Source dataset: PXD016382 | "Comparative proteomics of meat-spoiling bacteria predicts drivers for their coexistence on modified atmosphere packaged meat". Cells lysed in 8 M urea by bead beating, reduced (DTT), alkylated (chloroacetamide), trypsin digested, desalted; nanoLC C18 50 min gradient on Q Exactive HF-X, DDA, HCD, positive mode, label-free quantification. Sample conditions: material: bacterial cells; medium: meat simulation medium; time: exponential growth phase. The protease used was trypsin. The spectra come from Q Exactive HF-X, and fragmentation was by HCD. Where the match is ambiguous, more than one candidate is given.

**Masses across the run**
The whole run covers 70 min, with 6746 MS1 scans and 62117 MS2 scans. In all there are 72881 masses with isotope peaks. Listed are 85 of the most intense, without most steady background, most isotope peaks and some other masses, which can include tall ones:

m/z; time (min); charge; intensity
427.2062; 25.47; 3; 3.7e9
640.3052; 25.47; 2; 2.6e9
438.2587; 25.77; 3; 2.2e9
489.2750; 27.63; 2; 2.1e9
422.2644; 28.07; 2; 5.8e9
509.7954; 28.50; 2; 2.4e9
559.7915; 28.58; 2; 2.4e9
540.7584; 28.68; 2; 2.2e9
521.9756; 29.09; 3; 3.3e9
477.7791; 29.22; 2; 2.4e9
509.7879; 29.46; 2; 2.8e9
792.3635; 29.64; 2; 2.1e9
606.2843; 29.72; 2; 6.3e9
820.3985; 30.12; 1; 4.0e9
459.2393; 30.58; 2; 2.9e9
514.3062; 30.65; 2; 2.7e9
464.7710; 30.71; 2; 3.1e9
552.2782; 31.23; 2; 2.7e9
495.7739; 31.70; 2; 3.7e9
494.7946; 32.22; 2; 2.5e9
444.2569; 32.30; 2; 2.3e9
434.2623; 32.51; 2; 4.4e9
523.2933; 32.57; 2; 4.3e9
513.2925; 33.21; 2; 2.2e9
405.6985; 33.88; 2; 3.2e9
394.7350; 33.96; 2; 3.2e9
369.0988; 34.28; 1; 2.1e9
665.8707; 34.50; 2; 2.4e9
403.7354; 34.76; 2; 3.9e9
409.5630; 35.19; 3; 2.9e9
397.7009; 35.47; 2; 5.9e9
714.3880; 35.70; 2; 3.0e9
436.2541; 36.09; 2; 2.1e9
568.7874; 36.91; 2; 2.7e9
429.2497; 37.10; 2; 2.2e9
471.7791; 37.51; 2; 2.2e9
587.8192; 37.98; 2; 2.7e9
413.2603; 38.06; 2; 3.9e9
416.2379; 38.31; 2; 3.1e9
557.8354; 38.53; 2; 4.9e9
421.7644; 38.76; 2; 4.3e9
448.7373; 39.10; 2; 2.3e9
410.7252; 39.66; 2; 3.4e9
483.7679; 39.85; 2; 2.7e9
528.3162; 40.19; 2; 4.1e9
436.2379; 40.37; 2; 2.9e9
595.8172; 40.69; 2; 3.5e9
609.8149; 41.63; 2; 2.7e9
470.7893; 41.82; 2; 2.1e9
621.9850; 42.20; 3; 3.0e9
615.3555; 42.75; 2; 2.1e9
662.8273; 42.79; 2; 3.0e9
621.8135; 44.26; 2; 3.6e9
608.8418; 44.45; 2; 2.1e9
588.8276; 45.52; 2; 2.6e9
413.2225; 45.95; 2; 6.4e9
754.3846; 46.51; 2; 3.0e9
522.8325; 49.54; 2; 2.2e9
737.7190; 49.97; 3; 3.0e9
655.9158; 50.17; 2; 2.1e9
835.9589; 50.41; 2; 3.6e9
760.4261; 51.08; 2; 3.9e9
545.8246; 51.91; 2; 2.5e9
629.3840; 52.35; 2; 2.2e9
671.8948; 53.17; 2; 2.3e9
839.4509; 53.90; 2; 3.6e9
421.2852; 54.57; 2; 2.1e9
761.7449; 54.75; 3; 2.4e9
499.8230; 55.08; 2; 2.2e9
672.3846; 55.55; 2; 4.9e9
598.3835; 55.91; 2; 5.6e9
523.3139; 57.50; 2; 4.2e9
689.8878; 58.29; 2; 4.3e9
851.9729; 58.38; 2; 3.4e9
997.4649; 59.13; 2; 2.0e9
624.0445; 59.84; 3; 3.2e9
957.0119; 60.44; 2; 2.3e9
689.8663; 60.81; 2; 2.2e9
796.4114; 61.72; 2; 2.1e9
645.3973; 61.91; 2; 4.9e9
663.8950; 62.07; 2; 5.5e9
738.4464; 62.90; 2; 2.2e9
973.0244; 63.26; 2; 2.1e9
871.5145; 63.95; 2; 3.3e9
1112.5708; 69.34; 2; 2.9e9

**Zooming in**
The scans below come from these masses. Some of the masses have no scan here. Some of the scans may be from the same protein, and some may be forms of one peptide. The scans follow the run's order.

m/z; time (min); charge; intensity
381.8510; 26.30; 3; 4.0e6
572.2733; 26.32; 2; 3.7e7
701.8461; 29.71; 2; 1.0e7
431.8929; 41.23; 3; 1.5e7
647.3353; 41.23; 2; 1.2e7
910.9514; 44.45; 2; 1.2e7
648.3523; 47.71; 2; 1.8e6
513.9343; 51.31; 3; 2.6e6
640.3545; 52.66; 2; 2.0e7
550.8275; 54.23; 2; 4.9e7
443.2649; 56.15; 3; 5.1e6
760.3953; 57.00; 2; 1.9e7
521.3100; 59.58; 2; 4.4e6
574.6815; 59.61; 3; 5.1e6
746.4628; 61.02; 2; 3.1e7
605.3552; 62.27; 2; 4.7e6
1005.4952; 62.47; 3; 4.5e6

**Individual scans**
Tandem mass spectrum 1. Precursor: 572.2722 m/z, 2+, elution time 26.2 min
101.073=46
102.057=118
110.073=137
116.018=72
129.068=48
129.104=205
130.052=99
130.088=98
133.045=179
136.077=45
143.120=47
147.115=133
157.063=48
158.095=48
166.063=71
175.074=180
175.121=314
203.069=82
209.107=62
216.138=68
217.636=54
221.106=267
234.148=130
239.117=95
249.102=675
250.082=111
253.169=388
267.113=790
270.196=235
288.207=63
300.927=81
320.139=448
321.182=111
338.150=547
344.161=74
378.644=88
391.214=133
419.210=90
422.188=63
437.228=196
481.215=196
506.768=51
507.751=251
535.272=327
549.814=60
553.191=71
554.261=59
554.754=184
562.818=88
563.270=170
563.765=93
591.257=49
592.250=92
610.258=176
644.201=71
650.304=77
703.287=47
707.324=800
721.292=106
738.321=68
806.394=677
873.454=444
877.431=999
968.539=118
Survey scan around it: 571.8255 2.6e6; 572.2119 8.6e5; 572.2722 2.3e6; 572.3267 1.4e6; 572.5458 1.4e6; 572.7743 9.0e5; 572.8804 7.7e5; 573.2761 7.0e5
Assignment: EHAVGDIC(+57.02)SR
How sure: almost certain, 99%
Identified fragments: 175.121 = y1; 422.188 = y3; 535.272 = y4; 650.304 = y5; 707.324 = y6; 806.394 = y7; 877.431 = y8; 507.751 = y9^2; 267.113 = b2; 338.150 = b3; 158.095 = y1-NH3; 249.102 = b2-H2O; 320.139 = b3-H2O; 419.210 = b4-H2O; 591.257 = b6-H2O; 102.057 = a1; 239.117 = a2; 563.270 = precursor-H2O^2; 563.765 = precursor-NH3^2; 209.107 = internal-HA; 110.073 = H immonium; 133.045 = C(cam) immonium

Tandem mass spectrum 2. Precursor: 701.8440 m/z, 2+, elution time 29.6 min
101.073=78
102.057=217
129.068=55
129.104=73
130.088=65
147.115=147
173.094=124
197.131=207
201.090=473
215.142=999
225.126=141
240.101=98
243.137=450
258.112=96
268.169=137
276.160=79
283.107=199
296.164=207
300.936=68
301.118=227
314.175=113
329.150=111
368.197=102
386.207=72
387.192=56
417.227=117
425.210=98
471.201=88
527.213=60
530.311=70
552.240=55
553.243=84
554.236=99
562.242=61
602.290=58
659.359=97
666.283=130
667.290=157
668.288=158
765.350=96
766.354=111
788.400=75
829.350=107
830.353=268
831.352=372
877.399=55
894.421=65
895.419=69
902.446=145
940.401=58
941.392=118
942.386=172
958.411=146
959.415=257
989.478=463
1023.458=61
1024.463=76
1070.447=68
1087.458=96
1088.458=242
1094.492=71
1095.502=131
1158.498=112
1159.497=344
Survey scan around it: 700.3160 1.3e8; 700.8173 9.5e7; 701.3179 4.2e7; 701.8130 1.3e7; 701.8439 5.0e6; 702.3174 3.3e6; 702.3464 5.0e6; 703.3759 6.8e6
Assignment: EGNISNEEINQR
How sure: almost certain, 99%
Identified fragments: 417.227 = y3; 530.311 = y4; 659.359 = y5; 788.400 = y6; 902.446 = y7; 989.478 = y8; 301.118 = b3; 283.107 = b3-H2O; 102.057 = a1; 101.073 = Q immonium
Further peaks fit a co-eluting peptide: ELAEQYNM(+15.99)EEK (2+), giving 147.115 = y1; 243.137 = b2; 276.160 = y2; 314.175 = b3; 552.240 = y4; 666.283 = y5; 829.350 = y6

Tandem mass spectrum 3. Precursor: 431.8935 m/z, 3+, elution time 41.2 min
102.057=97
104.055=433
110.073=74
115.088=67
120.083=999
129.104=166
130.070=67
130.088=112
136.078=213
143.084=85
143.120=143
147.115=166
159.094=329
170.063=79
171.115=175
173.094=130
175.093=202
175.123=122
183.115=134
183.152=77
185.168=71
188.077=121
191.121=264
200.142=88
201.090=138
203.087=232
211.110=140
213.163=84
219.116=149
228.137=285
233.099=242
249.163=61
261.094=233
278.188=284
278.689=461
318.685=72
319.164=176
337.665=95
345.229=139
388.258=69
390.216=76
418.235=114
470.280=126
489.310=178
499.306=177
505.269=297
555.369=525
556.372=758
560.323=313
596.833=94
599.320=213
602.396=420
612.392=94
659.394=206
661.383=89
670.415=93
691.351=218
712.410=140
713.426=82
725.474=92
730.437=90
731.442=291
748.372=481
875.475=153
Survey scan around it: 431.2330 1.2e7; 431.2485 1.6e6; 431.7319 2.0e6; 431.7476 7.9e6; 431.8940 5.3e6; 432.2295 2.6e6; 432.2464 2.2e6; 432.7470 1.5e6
Assignment: FAAEYLESHVK
How sure: almost certain, 99%
Identified fragments: 147.115 = y1; 470.280 = y4; 599.320 = y5; 712.410 = y6; 875.475 = y7; 219.116 = b2; 129.104 = y1-H2O; 130.088 = y1-NH3; 191.121 = a2; 102.057 = E immonium; 110.073 = H immonium; 120.083 = F immonium; 136.078 = Y immonium
Further peaks fit a co-eluting peptide: LGWSVGDK (2+), giving 171.115 = b2; 319.164 = y3; 418.235 = y4; 505.269 = y5; 691.351 = y6; 748.372 = y7

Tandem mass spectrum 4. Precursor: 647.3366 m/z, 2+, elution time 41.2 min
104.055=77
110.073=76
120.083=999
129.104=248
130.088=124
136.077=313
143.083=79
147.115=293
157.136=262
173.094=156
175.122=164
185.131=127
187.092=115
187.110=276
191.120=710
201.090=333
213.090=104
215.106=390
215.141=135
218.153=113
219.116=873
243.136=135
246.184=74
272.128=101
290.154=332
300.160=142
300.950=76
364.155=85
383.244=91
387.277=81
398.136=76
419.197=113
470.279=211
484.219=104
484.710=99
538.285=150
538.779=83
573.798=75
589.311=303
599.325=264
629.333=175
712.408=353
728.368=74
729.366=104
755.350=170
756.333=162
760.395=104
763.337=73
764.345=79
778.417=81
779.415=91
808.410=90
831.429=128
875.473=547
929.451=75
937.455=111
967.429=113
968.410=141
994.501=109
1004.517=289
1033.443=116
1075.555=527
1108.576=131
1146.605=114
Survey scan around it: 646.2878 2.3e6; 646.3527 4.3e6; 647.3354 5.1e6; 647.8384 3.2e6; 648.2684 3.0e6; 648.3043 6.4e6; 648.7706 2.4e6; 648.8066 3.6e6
The same neutral mass as scan 3, at another charge and at about the same time. Recurring here: scan 3's b2, y1, y4, y5, y6 and y7.
Assignment: FAAEYLESHVK
How sure: almost certain, 99%
Identified fragments: 147.115 = y1; 246.184 = y2; 383.244 = y3; 470.279 = y4; 599.325 = y5; 712.408 = y6; 875.473 = y7; 1004.517 = y8; 1075.555 = y9; 538.285 = y9^2; 573.798 = y10^2; 219.116 = b2; 290.154 = b3; 419.197 = b4; 129.104 = y1-H2O; 130.088 = y1-NH3; 191.120 = a2; 143.083 = internal-AA; 173.094 = internal-AE-CO; 201.090 = internal-AE; 215.141 = internal-LE-CO; 243.136 = internal-LE; 272.128 = internal-AAE; 364.155 = internal-AEY; 110.073 = H immonium; 120.083 = F immonium; 136.077 = Y immonium

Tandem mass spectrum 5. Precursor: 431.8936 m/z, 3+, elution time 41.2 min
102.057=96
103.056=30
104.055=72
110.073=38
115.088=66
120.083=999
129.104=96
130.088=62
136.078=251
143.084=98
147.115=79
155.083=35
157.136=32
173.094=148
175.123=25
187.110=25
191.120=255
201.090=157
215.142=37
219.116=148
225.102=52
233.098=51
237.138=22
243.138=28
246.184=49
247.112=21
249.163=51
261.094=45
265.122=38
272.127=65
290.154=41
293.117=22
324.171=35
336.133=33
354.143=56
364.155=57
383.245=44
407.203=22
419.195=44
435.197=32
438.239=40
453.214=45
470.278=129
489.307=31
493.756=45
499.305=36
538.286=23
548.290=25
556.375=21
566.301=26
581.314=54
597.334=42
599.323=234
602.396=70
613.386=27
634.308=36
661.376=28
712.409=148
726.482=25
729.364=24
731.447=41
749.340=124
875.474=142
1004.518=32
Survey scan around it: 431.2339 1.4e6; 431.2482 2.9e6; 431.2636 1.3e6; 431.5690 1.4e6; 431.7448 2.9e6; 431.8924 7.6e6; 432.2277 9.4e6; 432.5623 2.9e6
Same precursor as scan 3 and at about the same time. Shared peaks include that scan's b2, y1, y4, y5, y6 and y7.
Assignment: FAAEYLESHVK
How sure: almost certain, 99%
Identified fragments: 147.115 = y1; 246.184 = y2; 383.245 = y3; 470.278 = y4; 599.323 = y5; 712.409 = y6; 875.474 = y7; 438.239 = y7^2; 1004.518 = y8; 538.286 = y9^2; 219.116 = b2; 290.154 = b3; 419.195 = b4; 129.104 = y1-H2O; 130.088 = y1-NH3; 581.314 = y5-H2O; 493.756 = y8-H2O^2; 191.120 = a2; 115.088 = internal-AA-CO; 143.084 = internal-AA; 173.094 = internal-AE-CO; 201.090 = internal-AE; 215.142 = internal-LE-CO; 225.102 = internal-SH; 237.138 = internal-HV; 243.138 = internal-LE; 265.122 = internal-EY-CO; 272.127 = internal-AAE; 293.117 = internal-EY; 324.171 = internal-SHV; 336.133 = internal-ESH-H2O; 354.143 = internal-ESH; 364.155 = internal-AEY; 435.197 = internal-AAEY; 453.214 = internal-ESHV; 102.057 = E immonium; 110.073 = H immonium; 120.083 = F immonium; 136.078 = Y immonium

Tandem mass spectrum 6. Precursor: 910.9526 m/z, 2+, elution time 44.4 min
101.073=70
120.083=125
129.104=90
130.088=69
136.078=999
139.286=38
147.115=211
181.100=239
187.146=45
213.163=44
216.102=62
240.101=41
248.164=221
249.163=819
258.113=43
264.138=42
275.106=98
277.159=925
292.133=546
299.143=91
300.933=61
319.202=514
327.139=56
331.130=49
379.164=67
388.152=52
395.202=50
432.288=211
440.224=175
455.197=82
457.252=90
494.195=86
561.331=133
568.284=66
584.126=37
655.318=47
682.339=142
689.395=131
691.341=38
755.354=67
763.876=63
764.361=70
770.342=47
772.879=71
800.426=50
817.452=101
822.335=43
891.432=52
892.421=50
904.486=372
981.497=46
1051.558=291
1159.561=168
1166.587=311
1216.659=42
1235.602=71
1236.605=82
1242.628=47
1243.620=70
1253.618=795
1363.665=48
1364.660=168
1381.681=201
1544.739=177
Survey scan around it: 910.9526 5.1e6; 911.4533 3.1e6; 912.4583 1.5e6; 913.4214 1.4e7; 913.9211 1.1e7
Assignment: LYYQSDFSQQEIATK
How sure: almost certain, 99%
Identified fragments: 147.115 = y1; 248.164 = y2; 319.202 = y3; 432.288 = y4; 561.331 = y5; 689.395 = y6; 817.452 = y7; 904.486 = y8; 1051.558 = y9; 1166.587 = y10; 1253.618 = y11; 1381.681 = y12; 691.341 = y12^2; 1544.739 = y13; 772.879 = y13^2; 277.159 = b2; 440.224 = b3; 568.284 = b4; 655.318 = b5; 770.342 = b6; 129.104 = y1-H2O; 130.088 = y1-NH3; 800.426 = y7-NH3; 1235.602 = y11-H2O; 1363.665 = y12-H2O; 1364.660 = y12-NH3; 682.339 = y12-H2O^2; 763.876 = y13-H2O^2; 764.361 = y13-NH3^2; 249.163 = a2; 216.102 = internal-QS; 240.101 = internal-QE-H2O; 258.113 = internal-QE; 264.138 = internal-YQ-CO; 292.133 = internal-YQ; 299.143 = internal-YY-CO; 327.139 = internal-YY; 331.130 = internal-QSD; 379.164 = internal-YQS; 455.197 = internal-YYQ; 494.195 = internal-YQSD; 101.073 = Q immonium; 120.083 = F immonium; 136.078 = Y immonium; 1236.605 = y11-H2O M+1

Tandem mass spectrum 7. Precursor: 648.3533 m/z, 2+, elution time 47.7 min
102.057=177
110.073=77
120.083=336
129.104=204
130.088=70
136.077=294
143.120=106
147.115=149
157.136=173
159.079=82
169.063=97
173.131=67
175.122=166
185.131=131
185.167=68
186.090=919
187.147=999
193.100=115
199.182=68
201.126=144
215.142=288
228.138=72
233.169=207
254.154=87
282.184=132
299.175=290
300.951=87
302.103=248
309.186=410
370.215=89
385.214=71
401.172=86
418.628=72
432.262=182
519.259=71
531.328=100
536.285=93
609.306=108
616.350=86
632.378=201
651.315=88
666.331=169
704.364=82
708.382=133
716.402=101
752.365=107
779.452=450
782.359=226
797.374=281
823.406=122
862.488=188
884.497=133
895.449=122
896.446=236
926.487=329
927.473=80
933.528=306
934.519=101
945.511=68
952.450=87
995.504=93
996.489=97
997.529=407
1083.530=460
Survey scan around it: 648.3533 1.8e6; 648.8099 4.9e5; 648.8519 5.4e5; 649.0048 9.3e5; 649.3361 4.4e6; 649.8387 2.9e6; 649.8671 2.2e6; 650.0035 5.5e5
Assignment: ANIAM(+15.99)FTVGTVR
How sure: almost certain, 99%
Identified fragments: 175.122 = y1; 432.262 = y4; 531.328 = y5; 632.378 = y6; 779.452 = y7; 926.487 = y8; 997.529 = y9; 186.090 = b2; 299.175 = b3; 370.215 = b4; 862.488 = y8-CH4SO; 933.528 = y9-CH4SO; 169.063 = b2-NH3; 616.350 = precursor-CH4SO^2; 120.083 = F immonium
Further peaks fit a co-eluting peptide: DGEVVMFENTR (2+), giving 302.103 = b3; 401.172 = b4; 519.259 = y4; 666.331 = y5; 797.374 = y6; 896.446 = y7

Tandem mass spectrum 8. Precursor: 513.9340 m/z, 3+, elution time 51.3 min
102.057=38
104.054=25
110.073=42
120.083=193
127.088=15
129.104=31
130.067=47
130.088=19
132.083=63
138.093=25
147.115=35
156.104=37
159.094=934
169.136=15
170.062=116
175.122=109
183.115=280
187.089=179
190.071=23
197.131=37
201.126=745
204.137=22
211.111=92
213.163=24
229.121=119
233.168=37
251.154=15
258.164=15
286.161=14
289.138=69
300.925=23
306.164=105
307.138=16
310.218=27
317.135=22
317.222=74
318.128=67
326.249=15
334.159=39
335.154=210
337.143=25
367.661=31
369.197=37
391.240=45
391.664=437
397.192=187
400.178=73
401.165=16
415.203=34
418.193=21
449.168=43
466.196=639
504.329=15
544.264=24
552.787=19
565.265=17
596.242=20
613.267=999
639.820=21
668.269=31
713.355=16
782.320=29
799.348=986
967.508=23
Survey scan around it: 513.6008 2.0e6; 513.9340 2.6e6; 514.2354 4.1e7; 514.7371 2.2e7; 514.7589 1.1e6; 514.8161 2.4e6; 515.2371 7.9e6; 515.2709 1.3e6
Assignment: LFSSHSFNDLPFK with an M+1 precursor
How sure: highly likely, 85%
Not ruled out: anything else - less likely, 15%
Identified fragments: 147.115 = y1; 391.240 = y3; 504.329 = y4; 967.508 = y8; 552.787 = y9^2; 639.820 = y11^2; 713.355 = y12^2; 129.104 = y1-H2O; 130.088 = y1-NH3; 233.168 = a2; 110.073 = H immonium; 120.083 = F immonium

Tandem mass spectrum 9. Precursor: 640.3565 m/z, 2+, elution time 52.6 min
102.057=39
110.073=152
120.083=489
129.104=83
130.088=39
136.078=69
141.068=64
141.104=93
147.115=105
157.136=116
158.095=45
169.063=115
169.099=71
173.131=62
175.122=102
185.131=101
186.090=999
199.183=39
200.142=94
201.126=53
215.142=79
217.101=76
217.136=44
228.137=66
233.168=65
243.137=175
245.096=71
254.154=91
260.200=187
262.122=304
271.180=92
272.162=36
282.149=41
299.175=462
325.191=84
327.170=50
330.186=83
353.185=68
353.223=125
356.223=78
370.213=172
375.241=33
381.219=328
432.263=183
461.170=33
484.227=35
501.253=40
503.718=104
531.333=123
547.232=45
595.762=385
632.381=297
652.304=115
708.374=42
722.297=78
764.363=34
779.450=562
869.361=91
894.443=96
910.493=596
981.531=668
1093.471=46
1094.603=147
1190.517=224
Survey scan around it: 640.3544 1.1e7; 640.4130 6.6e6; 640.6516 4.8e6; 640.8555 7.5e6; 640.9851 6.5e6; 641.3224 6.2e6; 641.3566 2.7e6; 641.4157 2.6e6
Relative to scan 7, this peptide measures about 15.99 Da lighter. Shared peaks include scan 7's b2, b3, b4, y1, y4, y5, y6 and y7. Shifted by that mass: scan 7's y8 to 910.493, y9 to 981.531.
Assignment: ANIAMFTVGTVR
How sure: almost certain, 99%
Identified fragments: 175.122 = y1; 375.241 = y3; 432.263 = y4; 531.333 = y5; 632.381 = y6; 779.450 = y7; 910.493 = y8; 981.531 = y9; 186.090 = b2; 299.175 = b3; 370.213 = b4; 501.253 = b5; 169.063 = b2-NH3; 282.149 = b3-NH3; 353.185 = b4-NH3; 484.227 = b5-NH3; 158.095 = a2; 271.180 = a3; 157.136 = internal-IA-CO; 173.131 = internal-TV-CO; 185.131 = internal-IA; 200.142 = internal-NI-CO; 201.126 = internal-TV; 228.137 = internal-NI; 120.083 = F immonium

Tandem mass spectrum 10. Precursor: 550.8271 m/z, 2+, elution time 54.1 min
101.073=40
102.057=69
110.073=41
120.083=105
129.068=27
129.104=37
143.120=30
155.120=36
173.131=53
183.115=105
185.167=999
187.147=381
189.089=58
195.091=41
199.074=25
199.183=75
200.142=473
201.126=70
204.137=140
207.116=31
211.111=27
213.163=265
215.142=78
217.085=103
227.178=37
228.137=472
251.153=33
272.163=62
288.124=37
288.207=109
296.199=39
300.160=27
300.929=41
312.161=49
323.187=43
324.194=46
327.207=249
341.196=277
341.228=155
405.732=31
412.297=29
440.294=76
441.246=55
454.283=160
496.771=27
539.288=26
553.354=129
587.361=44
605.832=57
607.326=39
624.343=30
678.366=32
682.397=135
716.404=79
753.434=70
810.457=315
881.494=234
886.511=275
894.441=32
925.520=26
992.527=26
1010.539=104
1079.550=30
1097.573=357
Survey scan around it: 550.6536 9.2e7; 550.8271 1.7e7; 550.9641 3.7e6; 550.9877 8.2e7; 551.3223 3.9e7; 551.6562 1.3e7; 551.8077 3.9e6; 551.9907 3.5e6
Assignment: TIGIELADLR
How sure: highly likely, 90%
Identified fragments: 288.207 = y2; 587.361 = y5; 716.404 = y6; 886.511 = y8; 215.142 = b2; 272.163 = b3; 187.147 = a2; 102.057 = E immonium
Further peaks fit a co-eluting peptide: VINLLSEAGAEVIHGK (3+), giving 204.137 = y2; 213.163 = b2; 327.207 = b3; 341.196 = y3; 440.294 = b4; 454.283 = y4; 553.354 = y5; 682.397 = y6; 753.434 = y7; 810.457 = y8; 881.494 = y9; 1010.539 = y10; 1097.573 = y11

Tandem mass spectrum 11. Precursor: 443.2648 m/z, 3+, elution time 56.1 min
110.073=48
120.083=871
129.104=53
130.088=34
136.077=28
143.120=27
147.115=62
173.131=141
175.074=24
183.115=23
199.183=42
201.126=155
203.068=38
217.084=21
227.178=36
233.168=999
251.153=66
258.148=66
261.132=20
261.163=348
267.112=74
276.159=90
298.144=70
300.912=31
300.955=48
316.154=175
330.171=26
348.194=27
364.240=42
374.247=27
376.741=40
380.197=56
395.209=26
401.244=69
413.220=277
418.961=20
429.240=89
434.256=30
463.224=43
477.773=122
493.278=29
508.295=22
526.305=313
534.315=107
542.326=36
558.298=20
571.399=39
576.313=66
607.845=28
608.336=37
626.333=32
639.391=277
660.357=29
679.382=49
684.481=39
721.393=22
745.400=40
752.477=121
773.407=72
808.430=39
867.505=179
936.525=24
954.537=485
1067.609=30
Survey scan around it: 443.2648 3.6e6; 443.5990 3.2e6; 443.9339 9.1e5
Assignment: IFLSDIILHEK
How sure: almost certain, 99%
Identified fragments: 147.115 = y1; 276.159 = y2; 413.220 = y3; 526.305 = y4; 639.391 = y5; 752.477 = y6; 376.741 = y6^2; 867.505 = y7; 434.256 = y7^2; 954.537 = y8; 477.773 = y8^2; 534.315 = y9^2; 607.845 = y10^2; 261.163 = b2; 374.247 = b3; 576.313 = b5; 129.104 = y1-H2O; 130.088 = y1-NH3; 258.148 = y2-H2O; 395.209 = y3-H2O; 508.295 = y4-H2O; 936.525 = y8-H2O; 558.298 = b5-H2O; 233.168 = a2; 173.131 = internal-LS-CO; 175.074 = internal-SD-CO; 183.115 = internal-LS-H2O; 199.183 = internal-II-CO; 201.126 = internal-LS; 203.068 = internal-SD; 227.178 = internal-II; 251.153 = internal-LH; 267.112 = internal-HE; 298.144 = internal-LSD-H2O; 316.154 = internal-LSD; 348.194 = internal-FLS; 364.240 = internal-ILH; 380.197 = internal-LHE; 429.240 = internal-LSDI; 463.224 = internal-FLSD; 110.073 = H immonium; 120.083 = F immonium

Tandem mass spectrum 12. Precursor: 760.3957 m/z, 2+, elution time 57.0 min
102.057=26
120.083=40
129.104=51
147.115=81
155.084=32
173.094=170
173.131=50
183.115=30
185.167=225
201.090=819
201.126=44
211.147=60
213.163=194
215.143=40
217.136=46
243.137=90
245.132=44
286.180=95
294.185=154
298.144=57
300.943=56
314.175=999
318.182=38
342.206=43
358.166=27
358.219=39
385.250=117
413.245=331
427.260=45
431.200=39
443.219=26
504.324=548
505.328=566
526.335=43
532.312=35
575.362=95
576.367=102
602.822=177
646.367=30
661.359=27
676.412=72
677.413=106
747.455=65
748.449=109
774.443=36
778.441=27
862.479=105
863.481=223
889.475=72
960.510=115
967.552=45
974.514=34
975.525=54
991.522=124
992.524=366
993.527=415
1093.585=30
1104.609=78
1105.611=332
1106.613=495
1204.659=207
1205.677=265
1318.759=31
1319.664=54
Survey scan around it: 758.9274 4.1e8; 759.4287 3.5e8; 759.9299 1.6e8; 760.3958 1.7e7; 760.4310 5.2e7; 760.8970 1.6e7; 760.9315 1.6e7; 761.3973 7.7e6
Assignment: VTDPFADLETLGNK
How sure: highly likely, 90%
Identified fragments: 147.115 = y1; 318.182 = y3; 532.312 = y5; 661.359 = y6; 774.443 = y7; 889.475 = y8; 960.510 = y9; 602.822 = y11^2; 1319.664 = y12; 201.126 = b2; 129.104 = y1-H2O; 183.115 = b2-H2O; 298.144 = b3-H2O; 173.131 = a2; 102.057 = E immonium; 120.083 = F immonium
Further peaks fit a co-eluting peptide: AEIVIEDATAPLFK (2+), giving 201.090 = b2; 294.185 = y2; 314.175 = b3; 413.245 = b4; 504.324 = y4; 575.362 = y5; 676.412 = y6; 747.455 = y7; 862.479 = y8; 991.522 = y9; 1104.609 = y10

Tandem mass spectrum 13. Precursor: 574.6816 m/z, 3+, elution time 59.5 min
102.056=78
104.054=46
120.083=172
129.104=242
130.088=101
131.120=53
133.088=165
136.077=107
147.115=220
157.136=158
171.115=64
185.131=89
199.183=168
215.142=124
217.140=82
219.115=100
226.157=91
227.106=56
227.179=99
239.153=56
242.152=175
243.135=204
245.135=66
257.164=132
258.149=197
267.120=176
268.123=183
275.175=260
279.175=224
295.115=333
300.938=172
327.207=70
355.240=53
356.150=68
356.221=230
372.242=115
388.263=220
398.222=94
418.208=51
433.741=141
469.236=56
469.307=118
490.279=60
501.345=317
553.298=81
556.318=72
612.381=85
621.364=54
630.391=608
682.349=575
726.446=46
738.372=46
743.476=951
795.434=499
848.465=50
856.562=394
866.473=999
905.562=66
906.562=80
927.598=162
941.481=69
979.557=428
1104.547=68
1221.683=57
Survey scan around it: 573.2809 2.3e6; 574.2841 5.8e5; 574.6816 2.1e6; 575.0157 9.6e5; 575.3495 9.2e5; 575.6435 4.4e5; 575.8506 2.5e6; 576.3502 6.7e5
Assignment: KPTPEELAILELIQK
How sure: almost certain, 99%
Identified fragments: 147.115 = y1; 275.175 = y2; 388.263 = y3; 501.345 = y4; 630.391 = y5; 743.476 = y6; 372.242 = y6^2; 856.562 = y7; 927.598 = y8; 226.157 = b2; 327.207 = b3; 682.349 = b6; 795.434 = b7; 398.222 = b7^2; 866.473 = b8; 433.741 = b8^2; 979.557 = b9; 490.279 = b9^2; 1221.683 = b11; 129.104 = y1-H2O; 130.088 = y1-NH3; 257.164 = y2-H2O; 258.149 = y2-NH3; 612.381 = y5-H2O; 726.446 = y6-NH3; 848.465 = b8-H2O; 157.136 = internal-LA-CO; 185.131 = internal-LA; 199.183 = internal-IL-CO; 215.142 = internal-EL-CO; 227.106 = internal-PE; 227.179 = internal-IL; 242.152 = internal-IQ; 243.135 = internal-EL; 355.240 = internal-LIQ; 356.150 = internal-PEE; 356.221 = internal-ILE; 469.236 = internal-PEEL; 469.307 = internal-ILEL; 102.056 = E immonium

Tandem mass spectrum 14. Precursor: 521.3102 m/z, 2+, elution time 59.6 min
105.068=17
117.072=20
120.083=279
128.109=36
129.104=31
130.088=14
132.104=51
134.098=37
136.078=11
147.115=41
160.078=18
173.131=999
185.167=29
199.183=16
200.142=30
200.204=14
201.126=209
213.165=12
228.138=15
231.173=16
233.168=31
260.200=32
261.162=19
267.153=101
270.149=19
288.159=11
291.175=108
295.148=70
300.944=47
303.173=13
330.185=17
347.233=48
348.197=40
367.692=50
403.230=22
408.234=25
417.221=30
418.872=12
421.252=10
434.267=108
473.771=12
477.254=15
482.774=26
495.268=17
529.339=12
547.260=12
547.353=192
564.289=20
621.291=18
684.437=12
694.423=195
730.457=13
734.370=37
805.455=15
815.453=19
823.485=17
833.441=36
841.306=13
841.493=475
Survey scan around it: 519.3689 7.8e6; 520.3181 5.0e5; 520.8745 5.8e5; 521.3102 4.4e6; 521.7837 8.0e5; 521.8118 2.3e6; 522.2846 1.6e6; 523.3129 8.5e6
Assignment: SIFFLSSLK
How sure: almost certain, 99%
Identified fragments: 147.115 = y1; 260.200 = y2; 347.233 = y3; 434.267 = y4; 547.353 = y5; 694.423 = y6; 841.493 = y7; 421.252 = y7^2; 201.126 = b2; 348.197 = b3; 495.268 = b4; 129.104 = y1-H2O; 130.088 = y1-NH3; 529.339 = y5-H2O; 823.485 = y7-H2O; 330.185 = b3-H2O; 477.254 = b4-H2O; 173.131 = a2; 233.168 = internal-IF-CO; 261.162 = internal-IF; 267.153 = internal-FF-CO; 270.149 = internal-LSS-H2O; 288.159 = internal-LSS; 295.148 = internal-FF; 408.234 = internal-IFF; 120.083 = F immonium

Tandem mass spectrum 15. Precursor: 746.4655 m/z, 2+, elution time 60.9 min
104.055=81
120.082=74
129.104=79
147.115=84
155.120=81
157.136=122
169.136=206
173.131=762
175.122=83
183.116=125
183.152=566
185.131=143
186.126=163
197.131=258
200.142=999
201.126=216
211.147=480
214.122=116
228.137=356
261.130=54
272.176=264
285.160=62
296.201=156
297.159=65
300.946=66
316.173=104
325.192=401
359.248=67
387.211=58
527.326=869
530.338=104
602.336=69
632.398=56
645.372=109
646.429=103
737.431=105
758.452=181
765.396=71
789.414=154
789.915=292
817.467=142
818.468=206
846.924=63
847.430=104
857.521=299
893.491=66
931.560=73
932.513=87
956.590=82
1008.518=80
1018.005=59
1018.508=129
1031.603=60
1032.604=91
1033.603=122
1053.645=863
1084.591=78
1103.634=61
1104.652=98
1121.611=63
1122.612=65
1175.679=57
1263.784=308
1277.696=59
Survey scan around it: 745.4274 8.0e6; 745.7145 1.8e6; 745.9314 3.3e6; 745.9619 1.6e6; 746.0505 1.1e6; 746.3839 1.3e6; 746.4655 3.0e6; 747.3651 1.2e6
Assignment: NLPLPVVLDNVVAK with an M+1 precursor
How sure: almost certain, 99%
Identified fragments: 147.115 = y1; 530.338 = y5; 645.372 = y6; 758.452 = y7; 857.521 = y8; 956.590 = y9; 1053.645 = y10; 527.326 = y10^2; 1263.784 = y12; 632.398 = y12^2; 228.137 = b2; 325.192 = b3; 129.104 = y1-H2O; 201.126 = y2-NH3; 200.142 = a2; 169.136 = internal-PV-CO; 183.152 = internal-LP-CO; 186.126 = internal-NV-CO; 197.131 = internal-PV; 211.147 = internal-LP; 214.122 = internal-NV; 296.201 = internal-PVV

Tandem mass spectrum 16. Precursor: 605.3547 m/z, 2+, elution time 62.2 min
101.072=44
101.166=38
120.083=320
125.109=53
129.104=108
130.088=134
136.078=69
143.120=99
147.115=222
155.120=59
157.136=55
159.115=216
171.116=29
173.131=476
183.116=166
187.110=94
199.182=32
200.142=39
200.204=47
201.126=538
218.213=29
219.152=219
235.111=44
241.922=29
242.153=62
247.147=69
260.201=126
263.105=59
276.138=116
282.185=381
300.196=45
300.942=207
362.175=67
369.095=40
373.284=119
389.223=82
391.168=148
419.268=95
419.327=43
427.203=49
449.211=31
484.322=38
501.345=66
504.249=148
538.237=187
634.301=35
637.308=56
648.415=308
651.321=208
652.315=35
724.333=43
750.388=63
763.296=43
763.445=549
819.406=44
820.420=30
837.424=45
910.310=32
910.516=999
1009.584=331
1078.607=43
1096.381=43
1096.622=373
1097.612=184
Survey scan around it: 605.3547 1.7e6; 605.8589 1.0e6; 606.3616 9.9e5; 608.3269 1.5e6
Assignment: LSVFDFQIIK
How sure: almost certain, 99%
Identified fragments: 147.115 = y1; 260.201 = y2; 373.284 = y3; 501.345 = y4; 648.415 = y5; 763.445 = y6; 910.516 = y7; 1009.584 = y8; 1096.622 = y9; 201.126 = b2; 300.196 = b3; 837.424 = b7; 129.104 = y1-H2O; 130.088 = y1-NH3; 484.322 = y4-NH3; 1078.607 = y9-H2O; 183.116 = b2-H2O; 282.185 = b3-H2O; 819.406 = b7-H2O; 173.131 = a2; 159.115 = internal-SV-CO; 187.110 = internal-SV; 219.152 = internal-VF-CO; 235.111 = internal-FD-CO; 242.153 = internal-QI; 247.147 = internal-VF; 263.105 = internal-FD; 276.138 = internal-FQ; 362.175 = internal-VFD; 389.223 = internal-FQI; 391.168 = internal-DFQ; 449.211 = internal-SVFD; 504.249 = internal-DFQI; 538.237 = internal-FDFQ; 101.072 = Q immonium; 120.083 = F immonium

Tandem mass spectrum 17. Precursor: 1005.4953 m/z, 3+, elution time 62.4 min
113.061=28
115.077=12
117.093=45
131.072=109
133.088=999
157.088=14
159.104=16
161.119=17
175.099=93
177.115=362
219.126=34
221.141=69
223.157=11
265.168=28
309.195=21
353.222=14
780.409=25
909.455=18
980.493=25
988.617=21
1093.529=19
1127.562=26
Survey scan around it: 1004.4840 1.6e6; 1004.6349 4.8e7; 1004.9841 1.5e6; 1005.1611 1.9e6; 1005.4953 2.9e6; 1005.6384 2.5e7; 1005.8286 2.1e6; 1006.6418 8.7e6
Assignment: GSISHSDVNNYANETLALFAEGFQTTAR with an M+1 precursor
How sure: about even, 50%
Not ruled out: anything else - about even, 50%
Identified fragments: 780.409 = y7; 909.455 = y8; 980.493 = y9; 1127.562 = y10

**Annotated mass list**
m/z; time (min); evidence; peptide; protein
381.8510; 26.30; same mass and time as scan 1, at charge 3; EHAVGDIC(+57.02)SR; RNA polymerase subunit sigma-70 (A0A2R8A4C1)
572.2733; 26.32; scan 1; EHAVGDIC(+57.02)SR; RNA polymerase subunit sigma-70 (A0A2R8A4C1)
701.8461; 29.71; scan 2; EGNISNEEINQR; RNA polymerase subunit sigma-70 (A0A2R8A4C1)
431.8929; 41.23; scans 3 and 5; FAAEYLESHVK; RNA polymerase subunit sigma-70 (A0A2R8A4C1)
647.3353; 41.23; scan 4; FAAEYLESHVK; RNA polymerase subunit sigma-70 (A0A2R8A4C1)
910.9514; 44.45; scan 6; LYYQSDFSQQEIATK; RNA polymerase subunit sigma-70 (A0A2R8A4C1)
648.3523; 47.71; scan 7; ANIAM(+15.99)FTVGTVR; RNA polymerase subunit sigma-70 (A0A2R8A4C1)
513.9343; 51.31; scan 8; LFSSHSFNDLPFK with an M+1 precursor; Mga helix-turn-helix domain-containing protein (A0A7Z8G5R8)
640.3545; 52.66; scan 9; ANIAMFTVGTVR; RNA polymerase subunit sigma-70 (A0A2R8A4C1)
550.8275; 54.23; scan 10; TIGIELADLR; RNA polymerase subunit sigma-70 (A0A2R8A4C1)
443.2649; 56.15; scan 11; IFLSDIILHEK; Mga helix-turn-helix domain-containing protein (A0A7Z8G5R8)
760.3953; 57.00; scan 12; VTDPFADLETLGNK; RNA polymerase subunit sigma-70 (A0A2R8A4C1)
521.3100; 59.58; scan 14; SIFFLSSLK; Mga helix-turn-helix domain-containing protein (A0A7Z8G5R8)
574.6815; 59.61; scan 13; KPTPEELAILELIQK; Mga helix-turn-helix domain-containing protein (A0A7Z8G5R8)
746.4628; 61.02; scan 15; NLPLPVVLDNVVAK with an M+1 precursor; RNA polymerase subunit sigma-70 (A0A2R8A4C1)
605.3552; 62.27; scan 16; LSVFDFQIIK; Mga helix-turn-helix domain-containing protein (A0A7Z8G5R8)
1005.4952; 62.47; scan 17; GSISHSDVNNYANETLALFAEGFQTTAR with an M+1 precursor (uncertain); RNA polymerase subunit sigma-70 (A0A2R8A4C1), if the peptide is right

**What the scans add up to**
- Scans 1, 2, 3, 4, 5, 6, 7, 9, 10, 12 and 15: 8 peptides of RNA polymerase subunit sigma-70 (CKN69_02605, A0A2R8A4C1). These scans cover residues 15-29, 54-67, 97-107, 170-183, 202-213, 234-243 and 248-269 of its 312 residues. Scan 17 may belong here too.
- Scans 8, 11, 13, 14 and 16: 5 peptides of Mga helix-turn-helix domain-containing protein (CKN69_00655, A0A7Z8G5R8). These scans cover residues 155-164, 247-261, 268-280, 295-305 and 489-497 of its 533 residues.